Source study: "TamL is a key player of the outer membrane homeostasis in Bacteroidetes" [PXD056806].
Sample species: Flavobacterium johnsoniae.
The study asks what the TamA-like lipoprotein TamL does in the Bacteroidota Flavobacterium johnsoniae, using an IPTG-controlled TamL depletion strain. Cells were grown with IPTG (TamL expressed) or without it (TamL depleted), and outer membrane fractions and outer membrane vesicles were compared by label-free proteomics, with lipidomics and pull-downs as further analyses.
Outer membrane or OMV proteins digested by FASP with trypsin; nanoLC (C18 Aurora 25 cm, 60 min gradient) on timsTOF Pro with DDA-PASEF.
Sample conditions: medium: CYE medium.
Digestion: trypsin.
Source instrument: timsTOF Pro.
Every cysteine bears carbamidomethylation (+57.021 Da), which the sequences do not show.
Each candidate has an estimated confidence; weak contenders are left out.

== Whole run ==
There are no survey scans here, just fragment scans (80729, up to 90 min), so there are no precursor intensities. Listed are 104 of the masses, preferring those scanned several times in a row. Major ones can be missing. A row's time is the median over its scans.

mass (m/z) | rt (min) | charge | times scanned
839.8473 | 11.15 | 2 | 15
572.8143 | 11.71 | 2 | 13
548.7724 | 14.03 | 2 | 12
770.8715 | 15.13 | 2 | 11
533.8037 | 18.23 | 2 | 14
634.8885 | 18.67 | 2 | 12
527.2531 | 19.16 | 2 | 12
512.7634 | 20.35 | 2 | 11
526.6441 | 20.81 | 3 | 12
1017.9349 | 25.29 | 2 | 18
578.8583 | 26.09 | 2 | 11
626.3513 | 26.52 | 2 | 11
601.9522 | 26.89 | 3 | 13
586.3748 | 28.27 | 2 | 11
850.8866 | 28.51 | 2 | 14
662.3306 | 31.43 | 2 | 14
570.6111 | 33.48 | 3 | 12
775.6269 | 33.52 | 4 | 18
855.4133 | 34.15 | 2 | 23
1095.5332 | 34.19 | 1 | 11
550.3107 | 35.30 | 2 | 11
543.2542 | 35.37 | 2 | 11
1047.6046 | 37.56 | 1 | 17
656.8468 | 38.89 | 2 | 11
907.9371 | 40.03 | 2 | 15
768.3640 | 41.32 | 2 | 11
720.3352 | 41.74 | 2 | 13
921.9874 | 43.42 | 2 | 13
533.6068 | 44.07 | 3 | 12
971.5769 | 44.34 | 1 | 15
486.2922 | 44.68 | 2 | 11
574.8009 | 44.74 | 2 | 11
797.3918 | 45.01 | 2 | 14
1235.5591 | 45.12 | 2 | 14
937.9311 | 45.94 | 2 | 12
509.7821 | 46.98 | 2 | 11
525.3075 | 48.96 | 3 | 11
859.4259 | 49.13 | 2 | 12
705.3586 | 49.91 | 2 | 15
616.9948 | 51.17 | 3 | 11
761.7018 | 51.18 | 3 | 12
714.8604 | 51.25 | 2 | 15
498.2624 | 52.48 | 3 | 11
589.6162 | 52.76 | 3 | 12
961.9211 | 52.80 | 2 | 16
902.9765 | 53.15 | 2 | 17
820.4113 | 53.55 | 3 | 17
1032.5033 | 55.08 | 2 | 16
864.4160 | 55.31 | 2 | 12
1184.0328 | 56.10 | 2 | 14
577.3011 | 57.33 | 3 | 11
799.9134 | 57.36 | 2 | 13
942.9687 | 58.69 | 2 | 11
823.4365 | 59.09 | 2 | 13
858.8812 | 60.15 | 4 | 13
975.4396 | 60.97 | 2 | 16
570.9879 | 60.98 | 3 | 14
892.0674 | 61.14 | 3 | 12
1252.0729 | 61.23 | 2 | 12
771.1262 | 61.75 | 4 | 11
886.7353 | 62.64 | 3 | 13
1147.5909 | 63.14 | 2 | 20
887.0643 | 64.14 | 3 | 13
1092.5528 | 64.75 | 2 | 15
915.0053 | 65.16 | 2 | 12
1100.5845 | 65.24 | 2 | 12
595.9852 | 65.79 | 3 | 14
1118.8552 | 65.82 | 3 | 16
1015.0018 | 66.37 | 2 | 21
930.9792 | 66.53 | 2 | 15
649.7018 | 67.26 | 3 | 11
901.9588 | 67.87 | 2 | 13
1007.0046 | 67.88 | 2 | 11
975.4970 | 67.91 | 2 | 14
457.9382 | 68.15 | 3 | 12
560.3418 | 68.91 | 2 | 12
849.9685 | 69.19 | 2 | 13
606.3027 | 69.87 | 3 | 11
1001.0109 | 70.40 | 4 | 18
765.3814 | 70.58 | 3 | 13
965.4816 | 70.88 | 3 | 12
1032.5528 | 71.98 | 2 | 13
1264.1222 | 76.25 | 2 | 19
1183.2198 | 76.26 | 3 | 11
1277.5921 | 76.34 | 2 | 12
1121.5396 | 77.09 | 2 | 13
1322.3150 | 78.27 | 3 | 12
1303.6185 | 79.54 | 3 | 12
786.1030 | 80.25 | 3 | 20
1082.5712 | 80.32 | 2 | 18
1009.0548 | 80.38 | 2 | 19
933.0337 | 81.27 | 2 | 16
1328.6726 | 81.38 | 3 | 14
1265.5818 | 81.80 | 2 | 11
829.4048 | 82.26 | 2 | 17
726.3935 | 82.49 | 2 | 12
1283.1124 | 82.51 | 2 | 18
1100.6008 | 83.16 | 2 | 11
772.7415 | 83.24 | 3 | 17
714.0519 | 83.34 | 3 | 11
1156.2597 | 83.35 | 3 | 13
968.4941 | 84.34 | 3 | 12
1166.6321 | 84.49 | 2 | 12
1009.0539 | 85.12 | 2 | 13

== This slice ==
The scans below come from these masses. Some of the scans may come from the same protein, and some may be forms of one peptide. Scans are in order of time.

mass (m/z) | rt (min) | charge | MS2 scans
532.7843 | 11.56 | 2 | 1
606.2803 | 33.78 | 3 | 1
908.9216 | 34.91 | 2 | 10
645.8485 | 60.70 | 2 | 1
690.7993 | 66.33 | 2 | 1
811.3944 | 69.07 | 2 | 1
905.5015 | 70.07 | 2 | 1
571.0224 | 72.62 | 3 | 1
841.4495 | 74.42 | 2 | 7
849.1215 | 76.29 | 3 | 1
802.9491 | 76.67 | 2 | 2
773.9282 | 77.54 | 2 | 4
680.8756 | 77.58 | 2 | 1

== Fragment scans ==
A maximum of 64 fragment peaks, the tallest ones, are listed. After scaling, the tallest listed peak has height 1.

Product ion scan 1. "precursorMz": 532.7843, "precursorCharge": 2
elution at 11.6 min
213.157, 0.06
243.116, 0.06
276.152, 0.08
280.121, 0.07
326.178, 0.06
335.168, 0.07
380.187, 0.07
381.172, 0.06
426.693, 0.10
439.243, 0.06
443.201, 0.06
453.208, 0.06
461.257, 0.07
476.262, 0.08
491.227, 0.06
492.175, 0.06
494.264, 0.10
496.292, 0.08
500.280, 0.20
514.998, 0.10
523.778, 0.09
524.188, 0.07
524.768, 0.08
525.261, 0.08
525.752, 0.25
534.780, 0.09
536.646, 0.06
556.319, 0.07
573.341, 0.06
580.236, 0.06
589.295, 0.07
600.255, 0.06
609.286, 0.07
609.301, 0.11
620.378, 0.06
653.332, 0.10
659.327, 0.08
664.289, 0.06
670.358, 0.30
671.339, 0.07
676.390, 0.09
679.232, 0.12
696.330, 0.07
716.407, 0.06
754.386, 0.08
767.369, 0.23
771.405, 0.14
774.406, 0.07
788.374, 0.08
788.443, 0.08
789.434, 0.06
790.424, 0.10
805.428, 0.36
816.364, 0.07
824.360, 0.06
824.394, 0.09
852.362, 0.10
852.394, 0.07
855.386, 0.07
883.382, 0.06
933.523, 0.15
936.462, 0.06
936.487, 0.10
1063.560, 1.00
Peaks accounted for:
  276.152 y2 +EK
  476.262 y4 +TV
  676.390 y6 +TV
  805.428 y7 +E
  933.523 y8 +K
  589.295 b5
  243.116 b2-17
  771.405 b7-18
  523.778 precursor-18(2+)
Candidate sequences:
#1 MKETVTVEK (0.99)
From: Uncharacterized protein (Fjoh_0079, A5FNU9)

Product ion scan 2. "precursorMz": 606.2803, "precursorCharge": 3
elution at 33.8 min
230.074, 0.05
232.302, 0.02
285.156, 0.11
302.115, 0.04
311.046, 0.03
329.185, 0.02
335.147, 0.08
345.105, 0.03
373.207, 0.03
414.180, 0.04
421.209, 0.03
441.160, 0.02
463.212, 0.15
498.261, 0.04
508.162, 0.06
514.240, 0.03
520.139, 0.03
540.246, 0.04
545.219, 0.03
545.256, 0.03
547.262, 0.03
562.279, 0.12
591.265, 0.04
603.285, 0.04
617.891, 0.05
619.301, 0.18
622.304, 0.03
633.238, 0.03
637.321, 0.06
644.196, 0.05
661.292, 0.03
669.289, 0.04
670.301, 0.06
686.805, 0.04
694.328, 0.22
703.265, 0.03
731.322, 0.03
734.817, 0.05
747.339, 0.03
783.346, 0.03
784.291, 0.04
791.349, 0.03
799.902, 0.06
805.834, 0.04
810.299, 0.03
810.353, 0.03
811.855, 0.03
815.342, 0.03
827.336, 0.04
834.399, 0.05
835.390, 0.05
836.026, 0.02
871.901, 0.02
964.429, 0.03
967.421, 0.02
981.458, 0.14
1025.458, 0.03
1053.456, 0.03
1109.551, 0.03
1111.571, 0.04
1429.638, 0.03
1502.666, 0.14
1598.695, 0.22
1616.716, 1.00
Peaks accounted for:
  335.147 y2 +CR
  463.212 y3 +Q
  562.279 y4 +V
  619.301 y5 +G
  834.399 y7 +SQ
  981.458 y8 +F
  1109.551 y9 +K
  694.328 y11(2+) +DY
  1502.666 y12 +D
  1616.716 y13 +N
  545.219 b5
  545.256 y4-17
  964.429 y8-17
  1598.695 y13-18
  1053.456 b9-17
  591.265 b10-17(2+)
  285.156 int. QGV
  345.105 int. NDD
Candidate sequences:
#1 SINDDYKFSQGVQCR (0.99)
From: T9SS C-terminal target domain-containing protein (SAMN05444388_108162, A0A1M6PPE8)

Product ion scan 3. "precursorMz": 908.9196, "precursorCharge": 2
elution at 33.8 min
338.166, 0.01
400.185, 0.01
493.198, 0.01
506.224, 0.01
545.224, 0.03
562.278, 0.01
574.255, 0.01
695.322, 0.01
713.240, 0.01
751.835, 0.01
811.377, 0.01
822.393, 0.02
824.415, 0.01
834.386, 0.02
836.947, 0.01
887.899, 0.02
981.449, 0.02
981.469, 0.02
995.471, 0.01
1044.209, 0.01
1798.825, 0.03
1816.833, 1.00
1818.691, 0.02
Same neutral mass as scan 2, at another charge and at about the same time. The peaks in common include scan 2's b5, y4, y7 and y8.
Peaks accounted for:
  562.278 y4
  834.386 y7 +SQG
  981.449 y8 +F
  751.835 y12(2+)
  545.224 b5
  1816.833 precursor
Candidate sequences:
#1 SINDDYKFSQGVQCR (0.90)
From: T9SS C-terminal target domain-containing protein (SAMN05444388_108162, A0A1M6PPE8)

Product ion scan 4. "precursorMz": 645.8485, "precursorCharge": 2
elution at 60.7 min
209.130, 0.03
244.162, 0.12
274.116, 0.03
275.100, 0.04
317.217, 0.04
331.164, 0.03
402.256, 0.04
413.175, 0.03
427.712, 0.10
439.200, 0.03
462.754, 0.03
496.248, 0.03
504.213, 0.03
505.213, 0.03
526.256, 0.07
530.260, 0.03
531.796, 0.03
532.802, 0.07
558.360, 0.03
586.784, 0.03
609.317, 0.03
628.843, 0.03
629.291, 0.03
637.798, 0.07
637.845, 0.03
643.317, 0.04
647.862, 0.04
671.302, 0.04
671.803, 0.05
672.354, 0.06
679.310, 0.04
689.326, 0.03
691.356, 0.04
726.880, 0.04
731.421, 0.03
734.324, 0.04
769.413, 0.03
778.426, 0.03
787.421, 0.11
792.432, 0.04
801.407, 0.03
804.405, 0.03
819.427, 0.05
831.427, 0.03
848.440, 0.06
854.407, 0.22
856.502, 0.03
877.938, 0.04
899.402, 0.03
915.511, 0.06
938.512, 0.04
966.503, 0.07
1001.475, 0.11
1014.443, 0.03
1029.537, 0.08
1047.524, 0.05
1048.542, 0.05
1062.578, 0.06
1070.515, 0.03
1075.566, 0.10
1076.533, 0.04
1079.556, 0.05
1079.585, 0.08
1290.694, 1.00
Peaks accounted for:
  244.162 y2 +PK
  787.421 y7
  915.511 y8 +K
  1062.578 y9 +F
  531.796 y9(2+)
  734.324 b6
  1047.524 b9 +ISI
  769.413 y7-18
  1029.537 b9-18
  1290.694 precursor
Candidate sequences:
#1 DIFKDDISIPK (0.90)
From: Uncharacterized protein (Fjoh_0079, A5FNU9)

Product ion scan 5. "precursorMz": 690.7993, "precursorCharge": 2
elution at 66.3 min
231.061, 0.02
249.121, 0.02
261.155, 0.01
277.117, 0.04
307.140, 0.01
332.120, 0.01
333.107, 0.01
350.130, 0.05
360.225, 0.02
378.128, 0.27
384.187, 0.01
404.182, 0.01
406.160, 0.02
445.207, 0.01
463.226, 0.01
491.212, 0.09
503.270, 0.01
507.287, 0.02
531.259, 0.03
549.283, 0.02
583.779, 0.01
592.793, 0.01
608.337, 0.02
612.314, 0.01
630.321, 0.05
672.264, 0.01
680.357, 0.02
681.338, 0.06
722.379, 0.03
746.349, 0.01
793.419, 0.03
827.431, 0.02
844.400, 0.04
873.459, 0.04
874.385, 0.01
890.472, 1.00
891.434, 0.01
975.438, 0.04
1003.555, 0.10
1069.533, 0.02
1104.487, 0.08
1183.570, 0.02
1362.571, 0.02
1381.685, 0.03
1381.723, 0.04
Peaks accounted for:
  307.140 y2 +CK
  681.338 y5 +FNL
  844.400 y6 +Y
  975.438 y7 +M
  1104.487 y8 +E
  277.117 b2 +FE
  406.160 b3 +E
  249.121 a2
Candidate sequences:
#1 FEEMYFNLCK (0.90)
From: T9SS C-terminal target domain-containing protein (SAMN05444388_108162, A0A1M6PPE8)
Looks chimeric with: DDFLPANTFVNK, 2+, precursor 690.84. Ions: b2 231.061, y2 261.155, y3 360.225, b3 378.128, b4 491.212, y5 608.337, y6 722.379, y7 793.419, y8 890.472, y9 1003.555

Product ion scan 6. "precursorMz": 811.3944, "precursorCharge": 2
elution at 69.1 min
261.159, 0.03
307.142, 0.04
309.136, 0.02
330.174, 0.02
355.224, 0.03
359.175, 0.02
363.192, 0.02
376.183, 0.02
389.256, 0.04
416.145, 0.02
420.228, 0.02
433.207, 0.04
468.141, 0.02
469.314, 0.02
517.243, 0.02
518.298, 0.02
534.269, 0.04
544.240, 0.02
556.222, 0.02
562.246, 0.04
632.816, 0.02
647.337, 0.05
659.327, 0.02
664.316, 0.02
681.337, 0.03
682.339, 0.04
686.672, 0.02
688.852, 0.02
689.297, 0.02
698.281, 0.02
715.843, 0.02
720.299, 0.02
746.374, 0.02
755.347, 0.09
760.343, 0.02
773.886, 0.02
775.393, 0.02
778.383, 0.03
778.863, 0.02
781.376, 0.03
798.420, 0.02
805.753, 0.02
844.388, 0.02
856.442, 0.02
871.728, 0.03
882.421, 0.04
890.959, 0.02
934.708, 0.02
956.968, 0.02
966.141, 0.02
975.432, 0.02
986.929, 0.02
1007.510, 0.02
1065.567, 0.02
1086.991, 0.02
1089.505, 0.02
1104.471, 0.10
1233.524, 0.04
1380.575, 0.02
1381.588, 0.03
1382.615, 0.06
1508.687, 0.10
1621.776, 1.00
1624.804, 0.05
Compared with scan 5, this peptide measures about 241.19 Da heavier. Shared peaks include scan 5's y2, y5, y6, y7 and y8. Shifted by that mass: that scan's b2 to 518.298 (b4 here), b3 to 647.337 (b5 here).
Peaks accounted for:
  307.142 y2 +CK
  420.228 y3 +L
  534.269 y4 +N
  681.337 y5 +F
  844.388 y6 +Y
  975.432 y7 +M
  1104.471 y8 +E
  1233.524 y9 +E
  1380.575 y10 +F
  1508.687 y11 +K
  389.256 b3 +IKF
  518.298 b4 +E
  647.337 b5 +E
  778.383 b6 +M
  517.243 y4-17
  664.316 y5-17
  544.240 y8-17(2+)
  1621.776 precursor
  556.222 int. MYFN
  1381.588 y10 M+1
Candidate sequences:
#1 IKFEEMYFNLCK (0.99)
From: T9SS C-terminal target domain-containing protein (SAMN05444388_108162, A0A1M6PPE8)

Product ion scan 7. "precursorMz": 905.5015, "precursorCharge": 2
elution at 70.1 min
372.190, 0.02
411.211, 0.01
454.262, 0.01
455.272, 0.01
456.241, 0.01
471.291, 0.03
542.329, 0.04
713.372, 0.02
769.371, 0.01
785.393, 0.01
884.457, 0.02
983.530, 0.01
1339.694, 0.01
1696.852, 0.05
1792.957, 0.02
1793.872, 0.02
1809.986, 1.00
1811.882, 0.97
Peaks accounted for:
  471.291 y4
  542.329 y5 +A
  372.190 b4
  785.393 b8
  884.457 b9 +V
  983.530 b10 +V
  1339.694 b14
  454.262 y4-17
  1809.986 precursor
Candidate sequences:
#1 KAGDWGGIVVLGDAPINK (0.90)
From: T9SS C-terminal target domain-containing protein (SAMN05444388_108162, A0A1M6PPE8)

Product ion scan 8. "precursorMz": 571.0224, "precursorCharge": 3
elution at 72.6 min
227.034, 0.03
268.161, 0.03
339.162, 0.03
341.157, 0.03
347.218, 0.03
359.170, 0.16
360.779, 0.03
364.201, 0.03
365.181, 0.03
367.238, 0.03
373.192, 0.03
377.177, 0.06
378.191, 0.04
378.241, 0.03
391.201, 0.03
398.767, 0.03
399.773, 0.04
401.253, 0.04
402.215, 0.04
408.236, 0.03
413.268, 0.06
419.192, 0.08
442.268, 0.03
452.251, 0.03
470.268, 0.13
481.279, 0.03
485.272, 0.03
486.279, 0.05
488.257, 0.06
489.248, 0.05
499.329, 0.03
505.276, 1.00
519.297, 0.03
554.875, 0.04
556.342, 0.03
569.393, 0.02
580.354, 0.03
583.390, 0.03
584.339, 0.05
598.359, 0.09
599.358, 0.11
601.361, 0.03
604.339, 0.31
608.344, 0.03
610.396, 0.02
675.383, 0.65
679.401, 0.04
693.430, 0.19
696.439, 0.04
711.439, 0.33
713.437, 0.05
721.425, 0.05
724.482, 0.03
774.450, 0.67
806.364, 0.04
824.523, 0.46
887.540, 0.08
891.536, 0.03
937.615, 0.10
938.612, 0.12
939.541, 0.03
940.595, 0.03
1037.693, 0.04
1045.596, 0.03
Peaks accounted for:
  505.276 y4
  604.339 y5 +V
  675.383 y6 +A
  774.450 y7 +V
  887.540 y8 +I
  610.396 b6
  711.439 b7 +T
  824.523 b8 +L
  937.615 b9 +I
  391.201 y3-17
  693.430 b7-18
  347.218 b7-18(2+)
  359.170 int. PNF
  938.612 b9 M+1
Candidate sequences:
#1 LLKPTGTLIVAVPNFK (0.90)
From: Methyltransferase domain-containing protein (SAMN05444388_108180, A0A1M5RKL3)

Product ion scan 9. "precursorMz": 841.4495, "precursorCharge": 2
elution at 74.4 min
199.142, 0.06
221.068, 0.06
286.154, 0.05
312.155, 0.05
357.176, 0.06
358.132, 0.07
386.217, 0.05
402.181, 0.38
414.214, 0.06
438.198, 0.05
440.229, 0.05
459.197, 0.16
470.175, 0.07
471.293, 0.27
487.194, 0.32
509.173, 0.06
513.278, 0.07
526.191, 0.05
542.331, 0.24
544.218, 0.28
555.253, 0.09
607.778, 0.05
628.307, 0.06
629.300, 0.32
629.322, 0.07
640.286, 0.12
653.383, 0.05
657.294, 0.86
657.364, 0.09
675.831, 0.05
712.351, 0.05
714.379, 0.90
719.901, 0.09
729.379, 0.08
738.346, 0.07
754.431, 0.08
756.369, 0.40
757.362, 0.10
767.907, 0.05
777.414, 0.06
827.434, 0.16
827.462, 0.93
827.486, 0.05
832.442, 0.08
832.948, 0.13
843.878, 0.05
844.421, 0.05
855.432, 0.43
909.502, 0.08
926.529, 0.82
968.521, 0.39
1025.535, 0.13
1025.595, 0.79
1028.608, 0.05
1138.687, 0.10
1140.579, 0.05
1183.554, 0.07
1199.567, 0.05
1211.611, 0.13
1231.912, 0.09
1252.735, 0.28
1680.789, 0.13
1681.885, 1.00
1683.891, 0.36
Relative to scan 7, this peptide measures about 128.10 Da lighter. Shared peaks include that scan's y4 and y5. Shifted by that mass: scan 7's b8 to 657.294 (b7 here), b9 to 756.369 (b8 here), b10 to 855.432 (b9 here), b14 to 1211.611 (b13 here).
Peaks accounted for:
  471.293 y4
  542.331 y5 +A
  657.364 y6 +D
  714.379 y7 +G
  827.462 y8 +L
  926.529 y9 +V
  1025.595 y10 +V
  1138.687 y11 +I
  1252.735 y13 +GG
  719.901 y14(2+) +W
  777.414 y15(2+) +D
  487.194 b5
  544.218 b6 +G
  657.294 b7 +I
  756.369 b8 +V
  855.432 b9 +V
  968.521 b10 +L
  1025.535 b11 +G
  1140.579 b12 +D
  1211.611 b13 +A
  909.502 y9-17
  738.346 b8-18
  459.197 a5
  629.300 a7
  832.442 precursor-18(2+)
  832.948 precursor-17(2+)
  1681.885 precursor
  357.176 int. LGDA
  414.214 int. WGGI
Candidate sequences:
#1 AGDWGGIVVLGDAPINK (0.99)
From: T9SS C-terminal target domain-containing protein (SAMN05444388_108162, A0A1M6PPE8)

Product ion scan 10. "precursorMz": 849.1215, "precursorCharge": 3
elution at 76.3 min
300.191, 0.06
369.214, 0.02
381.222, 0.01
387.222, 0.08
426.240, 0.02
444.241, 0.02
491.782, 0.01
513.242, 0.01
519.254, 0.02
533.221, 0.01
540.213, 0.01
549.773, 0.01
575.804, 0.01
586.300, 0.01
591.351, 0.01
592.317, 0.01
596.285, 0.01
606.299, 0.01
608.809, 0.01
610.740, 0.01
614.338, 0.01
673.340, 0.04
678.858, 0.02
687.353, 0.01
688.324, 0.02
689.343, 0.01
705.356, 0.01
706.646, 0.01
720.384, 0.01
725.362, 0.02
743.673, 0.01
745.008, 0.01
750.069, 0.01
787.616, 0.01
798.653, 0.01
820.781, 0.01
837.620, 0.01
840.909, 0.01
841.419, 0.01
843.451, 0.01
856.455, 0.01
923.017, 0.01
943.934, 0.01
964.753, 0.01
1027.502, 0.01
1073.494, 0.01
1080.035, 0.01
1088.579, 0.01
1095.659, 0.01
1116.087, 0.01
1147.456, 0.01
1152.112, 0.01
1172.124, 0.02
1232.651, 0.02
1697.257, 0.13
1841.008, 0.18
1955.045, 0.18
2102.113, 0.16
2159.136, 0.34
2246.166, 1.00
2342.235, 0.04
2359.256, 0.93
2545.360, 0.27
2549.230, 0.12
Peaks accounted for:
  1232.651 y11
  1841.008 y17
  1955.045 y18 +N
  2102.113 y19 +F
  2159.136 y20 +G
  2246.166 y21 +S
  2359.256 y22 +I
  300.191 b3 +SVI
  387.222 b4 +S
  444.241 b5 +G
  705.356 b7 +FN
  2342.235 y22-17
  369.214 b4-18
  687.353 b7-18
  688.324 b7-17
  843.451 precursor-17(3+)
  2545.360 precursor
Candidate sequences:
#1 SVISGFNPAVLLDSKTEINDANLK (0.90)
From: T9SS C-terminal target domain-containing protein (SAMN05444388_108162, A0A1M6PPE8)

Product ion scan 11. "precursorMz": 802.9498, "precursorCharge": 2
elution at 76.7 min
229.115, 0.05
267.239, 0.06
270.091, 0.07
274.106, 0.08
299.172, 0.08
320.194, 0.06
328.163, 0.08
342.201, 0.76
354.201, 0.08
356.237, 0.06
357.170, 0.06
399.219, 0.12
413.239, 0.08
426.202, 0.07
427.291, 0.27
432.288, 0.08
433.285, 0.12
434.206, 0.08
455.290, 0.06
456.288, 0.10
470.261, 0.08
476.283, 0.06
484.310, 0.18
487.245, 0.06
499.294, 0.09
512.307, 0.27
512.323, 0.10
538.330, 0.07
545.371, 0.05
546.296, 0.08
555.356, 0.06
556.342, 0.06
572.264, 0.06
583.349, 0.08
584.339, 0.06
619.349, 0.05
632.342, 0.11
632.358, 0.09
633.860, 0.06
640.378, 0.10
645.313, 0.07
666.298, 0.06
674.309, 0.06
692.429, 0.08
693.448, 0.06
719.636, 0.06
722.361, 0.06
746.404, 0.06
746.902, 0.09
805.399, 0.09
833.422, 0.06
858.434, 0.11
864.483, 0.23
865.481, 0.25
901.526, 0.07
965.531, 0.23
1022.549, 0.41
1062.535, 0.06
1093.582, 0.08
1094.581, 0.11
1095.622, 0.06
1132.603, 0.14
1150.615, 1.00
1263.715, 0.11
Peaks accounted for:
  432.288 y4
  545.371 y5 +L
  692.429 y6 +F
  864.483 y8 +GD
  965.531 y9 +T
  1022.549 y10 +G
  1093.582 y11 +A
  1150.615 y12 +G
  1263.715 y13 +I
  632.358 y13(2+)
  746.404 y15(2+) +LD
  342.201 b3 +ILD
  455.290 b4 +I
  512.307 b5 +G
  583.349 b6 +A
  640.378 b7 +G
  1132.603 y12-18
  427.291 a4
  274.106 int. TGD
  299.172 int. IGAG
  746.902 y15(2+) M+1
  865.481 y8 M+1
Candidate sequences:
#1 ILDIGAGTGDFLLTAK (0.99)
From: Methyltransferase domain-containing protein (SAMN05444388_108180, A0A1M5RKL3)

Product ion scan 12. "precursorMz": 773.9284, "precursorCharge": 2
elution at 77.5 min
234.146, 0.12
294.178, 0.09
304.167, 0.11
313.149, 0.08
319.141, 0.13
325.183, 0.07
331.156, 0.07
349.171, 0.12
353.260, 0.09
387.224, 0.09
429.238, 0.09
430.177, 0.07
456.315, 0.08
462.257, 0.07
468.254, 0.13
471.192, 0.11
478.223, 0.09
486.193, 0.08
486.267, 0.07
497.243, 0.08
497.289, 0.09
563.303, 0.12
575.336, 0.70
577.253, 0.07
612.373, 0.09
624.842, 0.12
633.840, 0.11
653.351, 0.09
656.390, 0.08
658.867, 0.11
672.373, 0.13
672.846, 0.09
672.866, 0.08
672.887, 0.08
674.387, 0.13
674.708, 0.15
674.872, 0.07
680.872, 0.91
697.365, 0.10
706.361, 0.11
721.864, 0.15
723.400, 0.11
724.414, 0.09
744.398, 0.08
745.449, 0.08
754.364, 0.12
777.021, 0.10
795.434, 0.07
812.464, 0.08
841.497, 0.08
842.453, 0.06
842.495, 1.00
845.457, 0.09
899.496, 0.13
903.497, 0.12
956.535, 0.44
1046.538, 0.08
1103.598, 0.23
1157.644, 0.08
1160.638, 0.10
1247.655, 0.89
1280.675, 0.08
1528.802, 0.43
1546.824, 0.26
Against scan 10, this peptide measures about 998.50 Da lighter. Recurring here: scan 10's b4. Shifted by that mass: that scan's y11 to 234.146 (y2 here), y17 to 842.495 (y8 here), y18 to 956.535 (y9 here), y19 to 1103.598 (y10 here), y20 to 1160.638 (y11 here).
Peaks accounted for:
  234.146 y2 +SK
  349.171 y3 +D
  462.257 y4 +L
  575.336 y5 +L
  745.449 y7 +AV
  842.495 y8 +P
  956.535 y9 +N
  1103.598 y10 +F
  1160.638 y11 +G
  1247.655 y12 +S
  680.872 y13(2+) +I
  387.224 b4
  331.156 y3-18
  656.390 y6-18
  672.373 y13-17(2+)
  319.141 int. GFN
Candidate sequences:
#1 SVISGFNPAVLLDSK (0.99)
From: T9SS C-terminal target domain-containing protein (SAMN05444388_108162, A0A1M6PPE8)

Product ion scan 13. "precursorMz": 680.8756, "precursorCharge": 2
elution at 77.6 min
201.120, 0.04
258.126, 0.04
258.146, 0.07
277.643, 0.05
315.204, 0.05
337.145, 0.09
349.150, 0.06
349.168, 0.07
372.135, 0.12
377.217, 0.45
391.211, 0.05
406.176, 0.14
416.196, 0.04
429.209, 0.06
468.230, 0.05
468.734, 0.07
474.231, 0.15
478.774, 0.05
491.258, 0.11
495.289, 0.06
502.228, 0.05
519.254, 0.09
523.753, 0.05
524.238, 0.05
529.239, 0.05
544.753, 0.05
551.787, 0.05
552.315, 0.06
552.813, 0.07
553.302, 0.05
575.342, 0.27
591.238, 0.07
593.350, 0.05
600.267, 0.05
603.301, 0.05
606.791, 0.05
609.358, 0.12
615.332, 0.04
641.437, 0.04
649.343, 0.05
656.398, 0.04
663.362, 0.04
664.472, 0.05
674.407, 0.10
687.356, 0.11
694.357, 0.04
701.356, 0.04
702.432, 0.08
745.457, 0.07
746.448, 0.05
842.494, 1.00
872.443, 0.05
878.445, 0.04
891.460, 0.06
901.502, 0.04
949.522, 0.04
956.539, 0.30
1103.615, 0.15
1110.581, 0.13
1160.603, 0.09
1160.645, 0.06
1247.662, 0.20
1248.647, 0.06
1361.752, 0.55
Against scan 12, the neutral mass is about 186.11 Da lighter. Shared peaks include that scan's y3, y5, y7, y8, y9, y10, y11 and y12. Shifted by that mass: scan 12's b4 to 201.120 (b2 here).
Peaks accounted for:
  349.168 y3 +DSK
  575.342 y5 +LL
  674.407 y6 +V
  745.457 y7 +A
  842.494 y8 +P
  956.539 y9 +N
  478.774 y9(2+)
  1103.615 y10 +F
  552.315 y10(2+)
  1160.645 y11 +G
  1247.662 y12 +S
  201.120 b2 +IS
  258.146 b3 +G
  519.254 b5 +FN
  687.356 b7 +PA
  656.398 y6-18
  615.332 y12-18(2+)
  502.228 b5-17
  1110.581 b11-17
  491.258 a5
  416.196 int. GFNP
  609.358 int. PAVLLD
  552.813 y10(2+) M+1
Candidate sequences:
#1 ISGFNPAVLLDSK (0.99)
From: T9SS C-terminal target domain-containing protein (SAMN05444388_108162, A0A1M6PPE8)

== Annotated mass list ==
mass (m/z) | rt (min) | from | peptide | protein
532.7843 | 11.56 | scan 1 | MKETVTVEK | Uncharacterized protein (A5FNU9)
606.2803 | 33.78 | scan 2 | SINDDYKFSQGVQCR | T9SS C-terminal target domain-containing protein (A0A1M6PPE8)
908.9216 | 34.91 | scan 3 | SINDDYKFSQGVQCR | T9SS C-terminal target domain-containing protein (A0A1M6PPE8)
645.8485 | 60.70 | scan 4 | DIFKDDISIPK | Uncharacterized protein (A5FNU9)
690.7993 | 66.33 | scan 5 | FEEMYFNLCK | T9SS C-terminal target domain-containing protein (A0A1M6PPE8)
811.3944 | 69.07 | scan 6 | IKFEEMYFNLCK | T9SS C-terminal target domain-containing protein (A0A1M6PPE8)
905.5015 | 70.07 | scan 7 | KAGDWGGIVVLGDAPINK | T9SS C-terminal target domain-containing protein (A0A1M6PPE8)
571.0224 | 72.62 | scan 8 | LLKPTGTLIVAVPNFK | Methyltransferase domain-containing protein (A0A1M5RKL3)
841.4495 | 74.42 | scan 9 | AGDWGGIVVLGDAPINK | T9SS C-terminal target domain-containing protein (A0A1M6PPE8)
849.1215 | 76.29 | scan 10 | SVISGFNPAVLLDSKTEINDANLK | T9SS C-terminal target domain-containing protein (A0A1M6PPE8)
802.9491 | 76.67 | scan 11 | ILDIGAGTGDFLLTAK | Methyltransferase domain-containing protein (A0A1M5RKL3)
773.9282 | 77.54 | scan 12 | SVISGFNPAVLLDSK | T9SS C-terminal target domain-containing protein (A0A1M6PPE8)
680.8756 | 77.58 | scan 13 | ISGFNPAVLLDSK | T9SS C-terminal target domain-containing protein (A0A1M6PPE8)

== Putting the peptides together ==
- Scans 1 and 4: 2 peptides of Uncharacterized protein (Fjoh_0079, A5FNU9). These scans cover residues 1-9 and 125-135 of its 268 residues.
- Scans 2, 3, 5, 6, 7, 9, 10, 12 and 13: 8 peptides of T9SS C-terminal target domain-containing protein (SAMN05444388_108162, A0A1M6PPE8). These scans cover residues 128-145, 237-251, 333-356 and 358-369 of its 430 residues.
- Scans 8 and 11: 2 peptides of Methyltransferase domain-containing protein (SAMN05444388_108180, A0A1M5RKL3). These scans cover residues 93-108 and 171-186 of its 282 residues.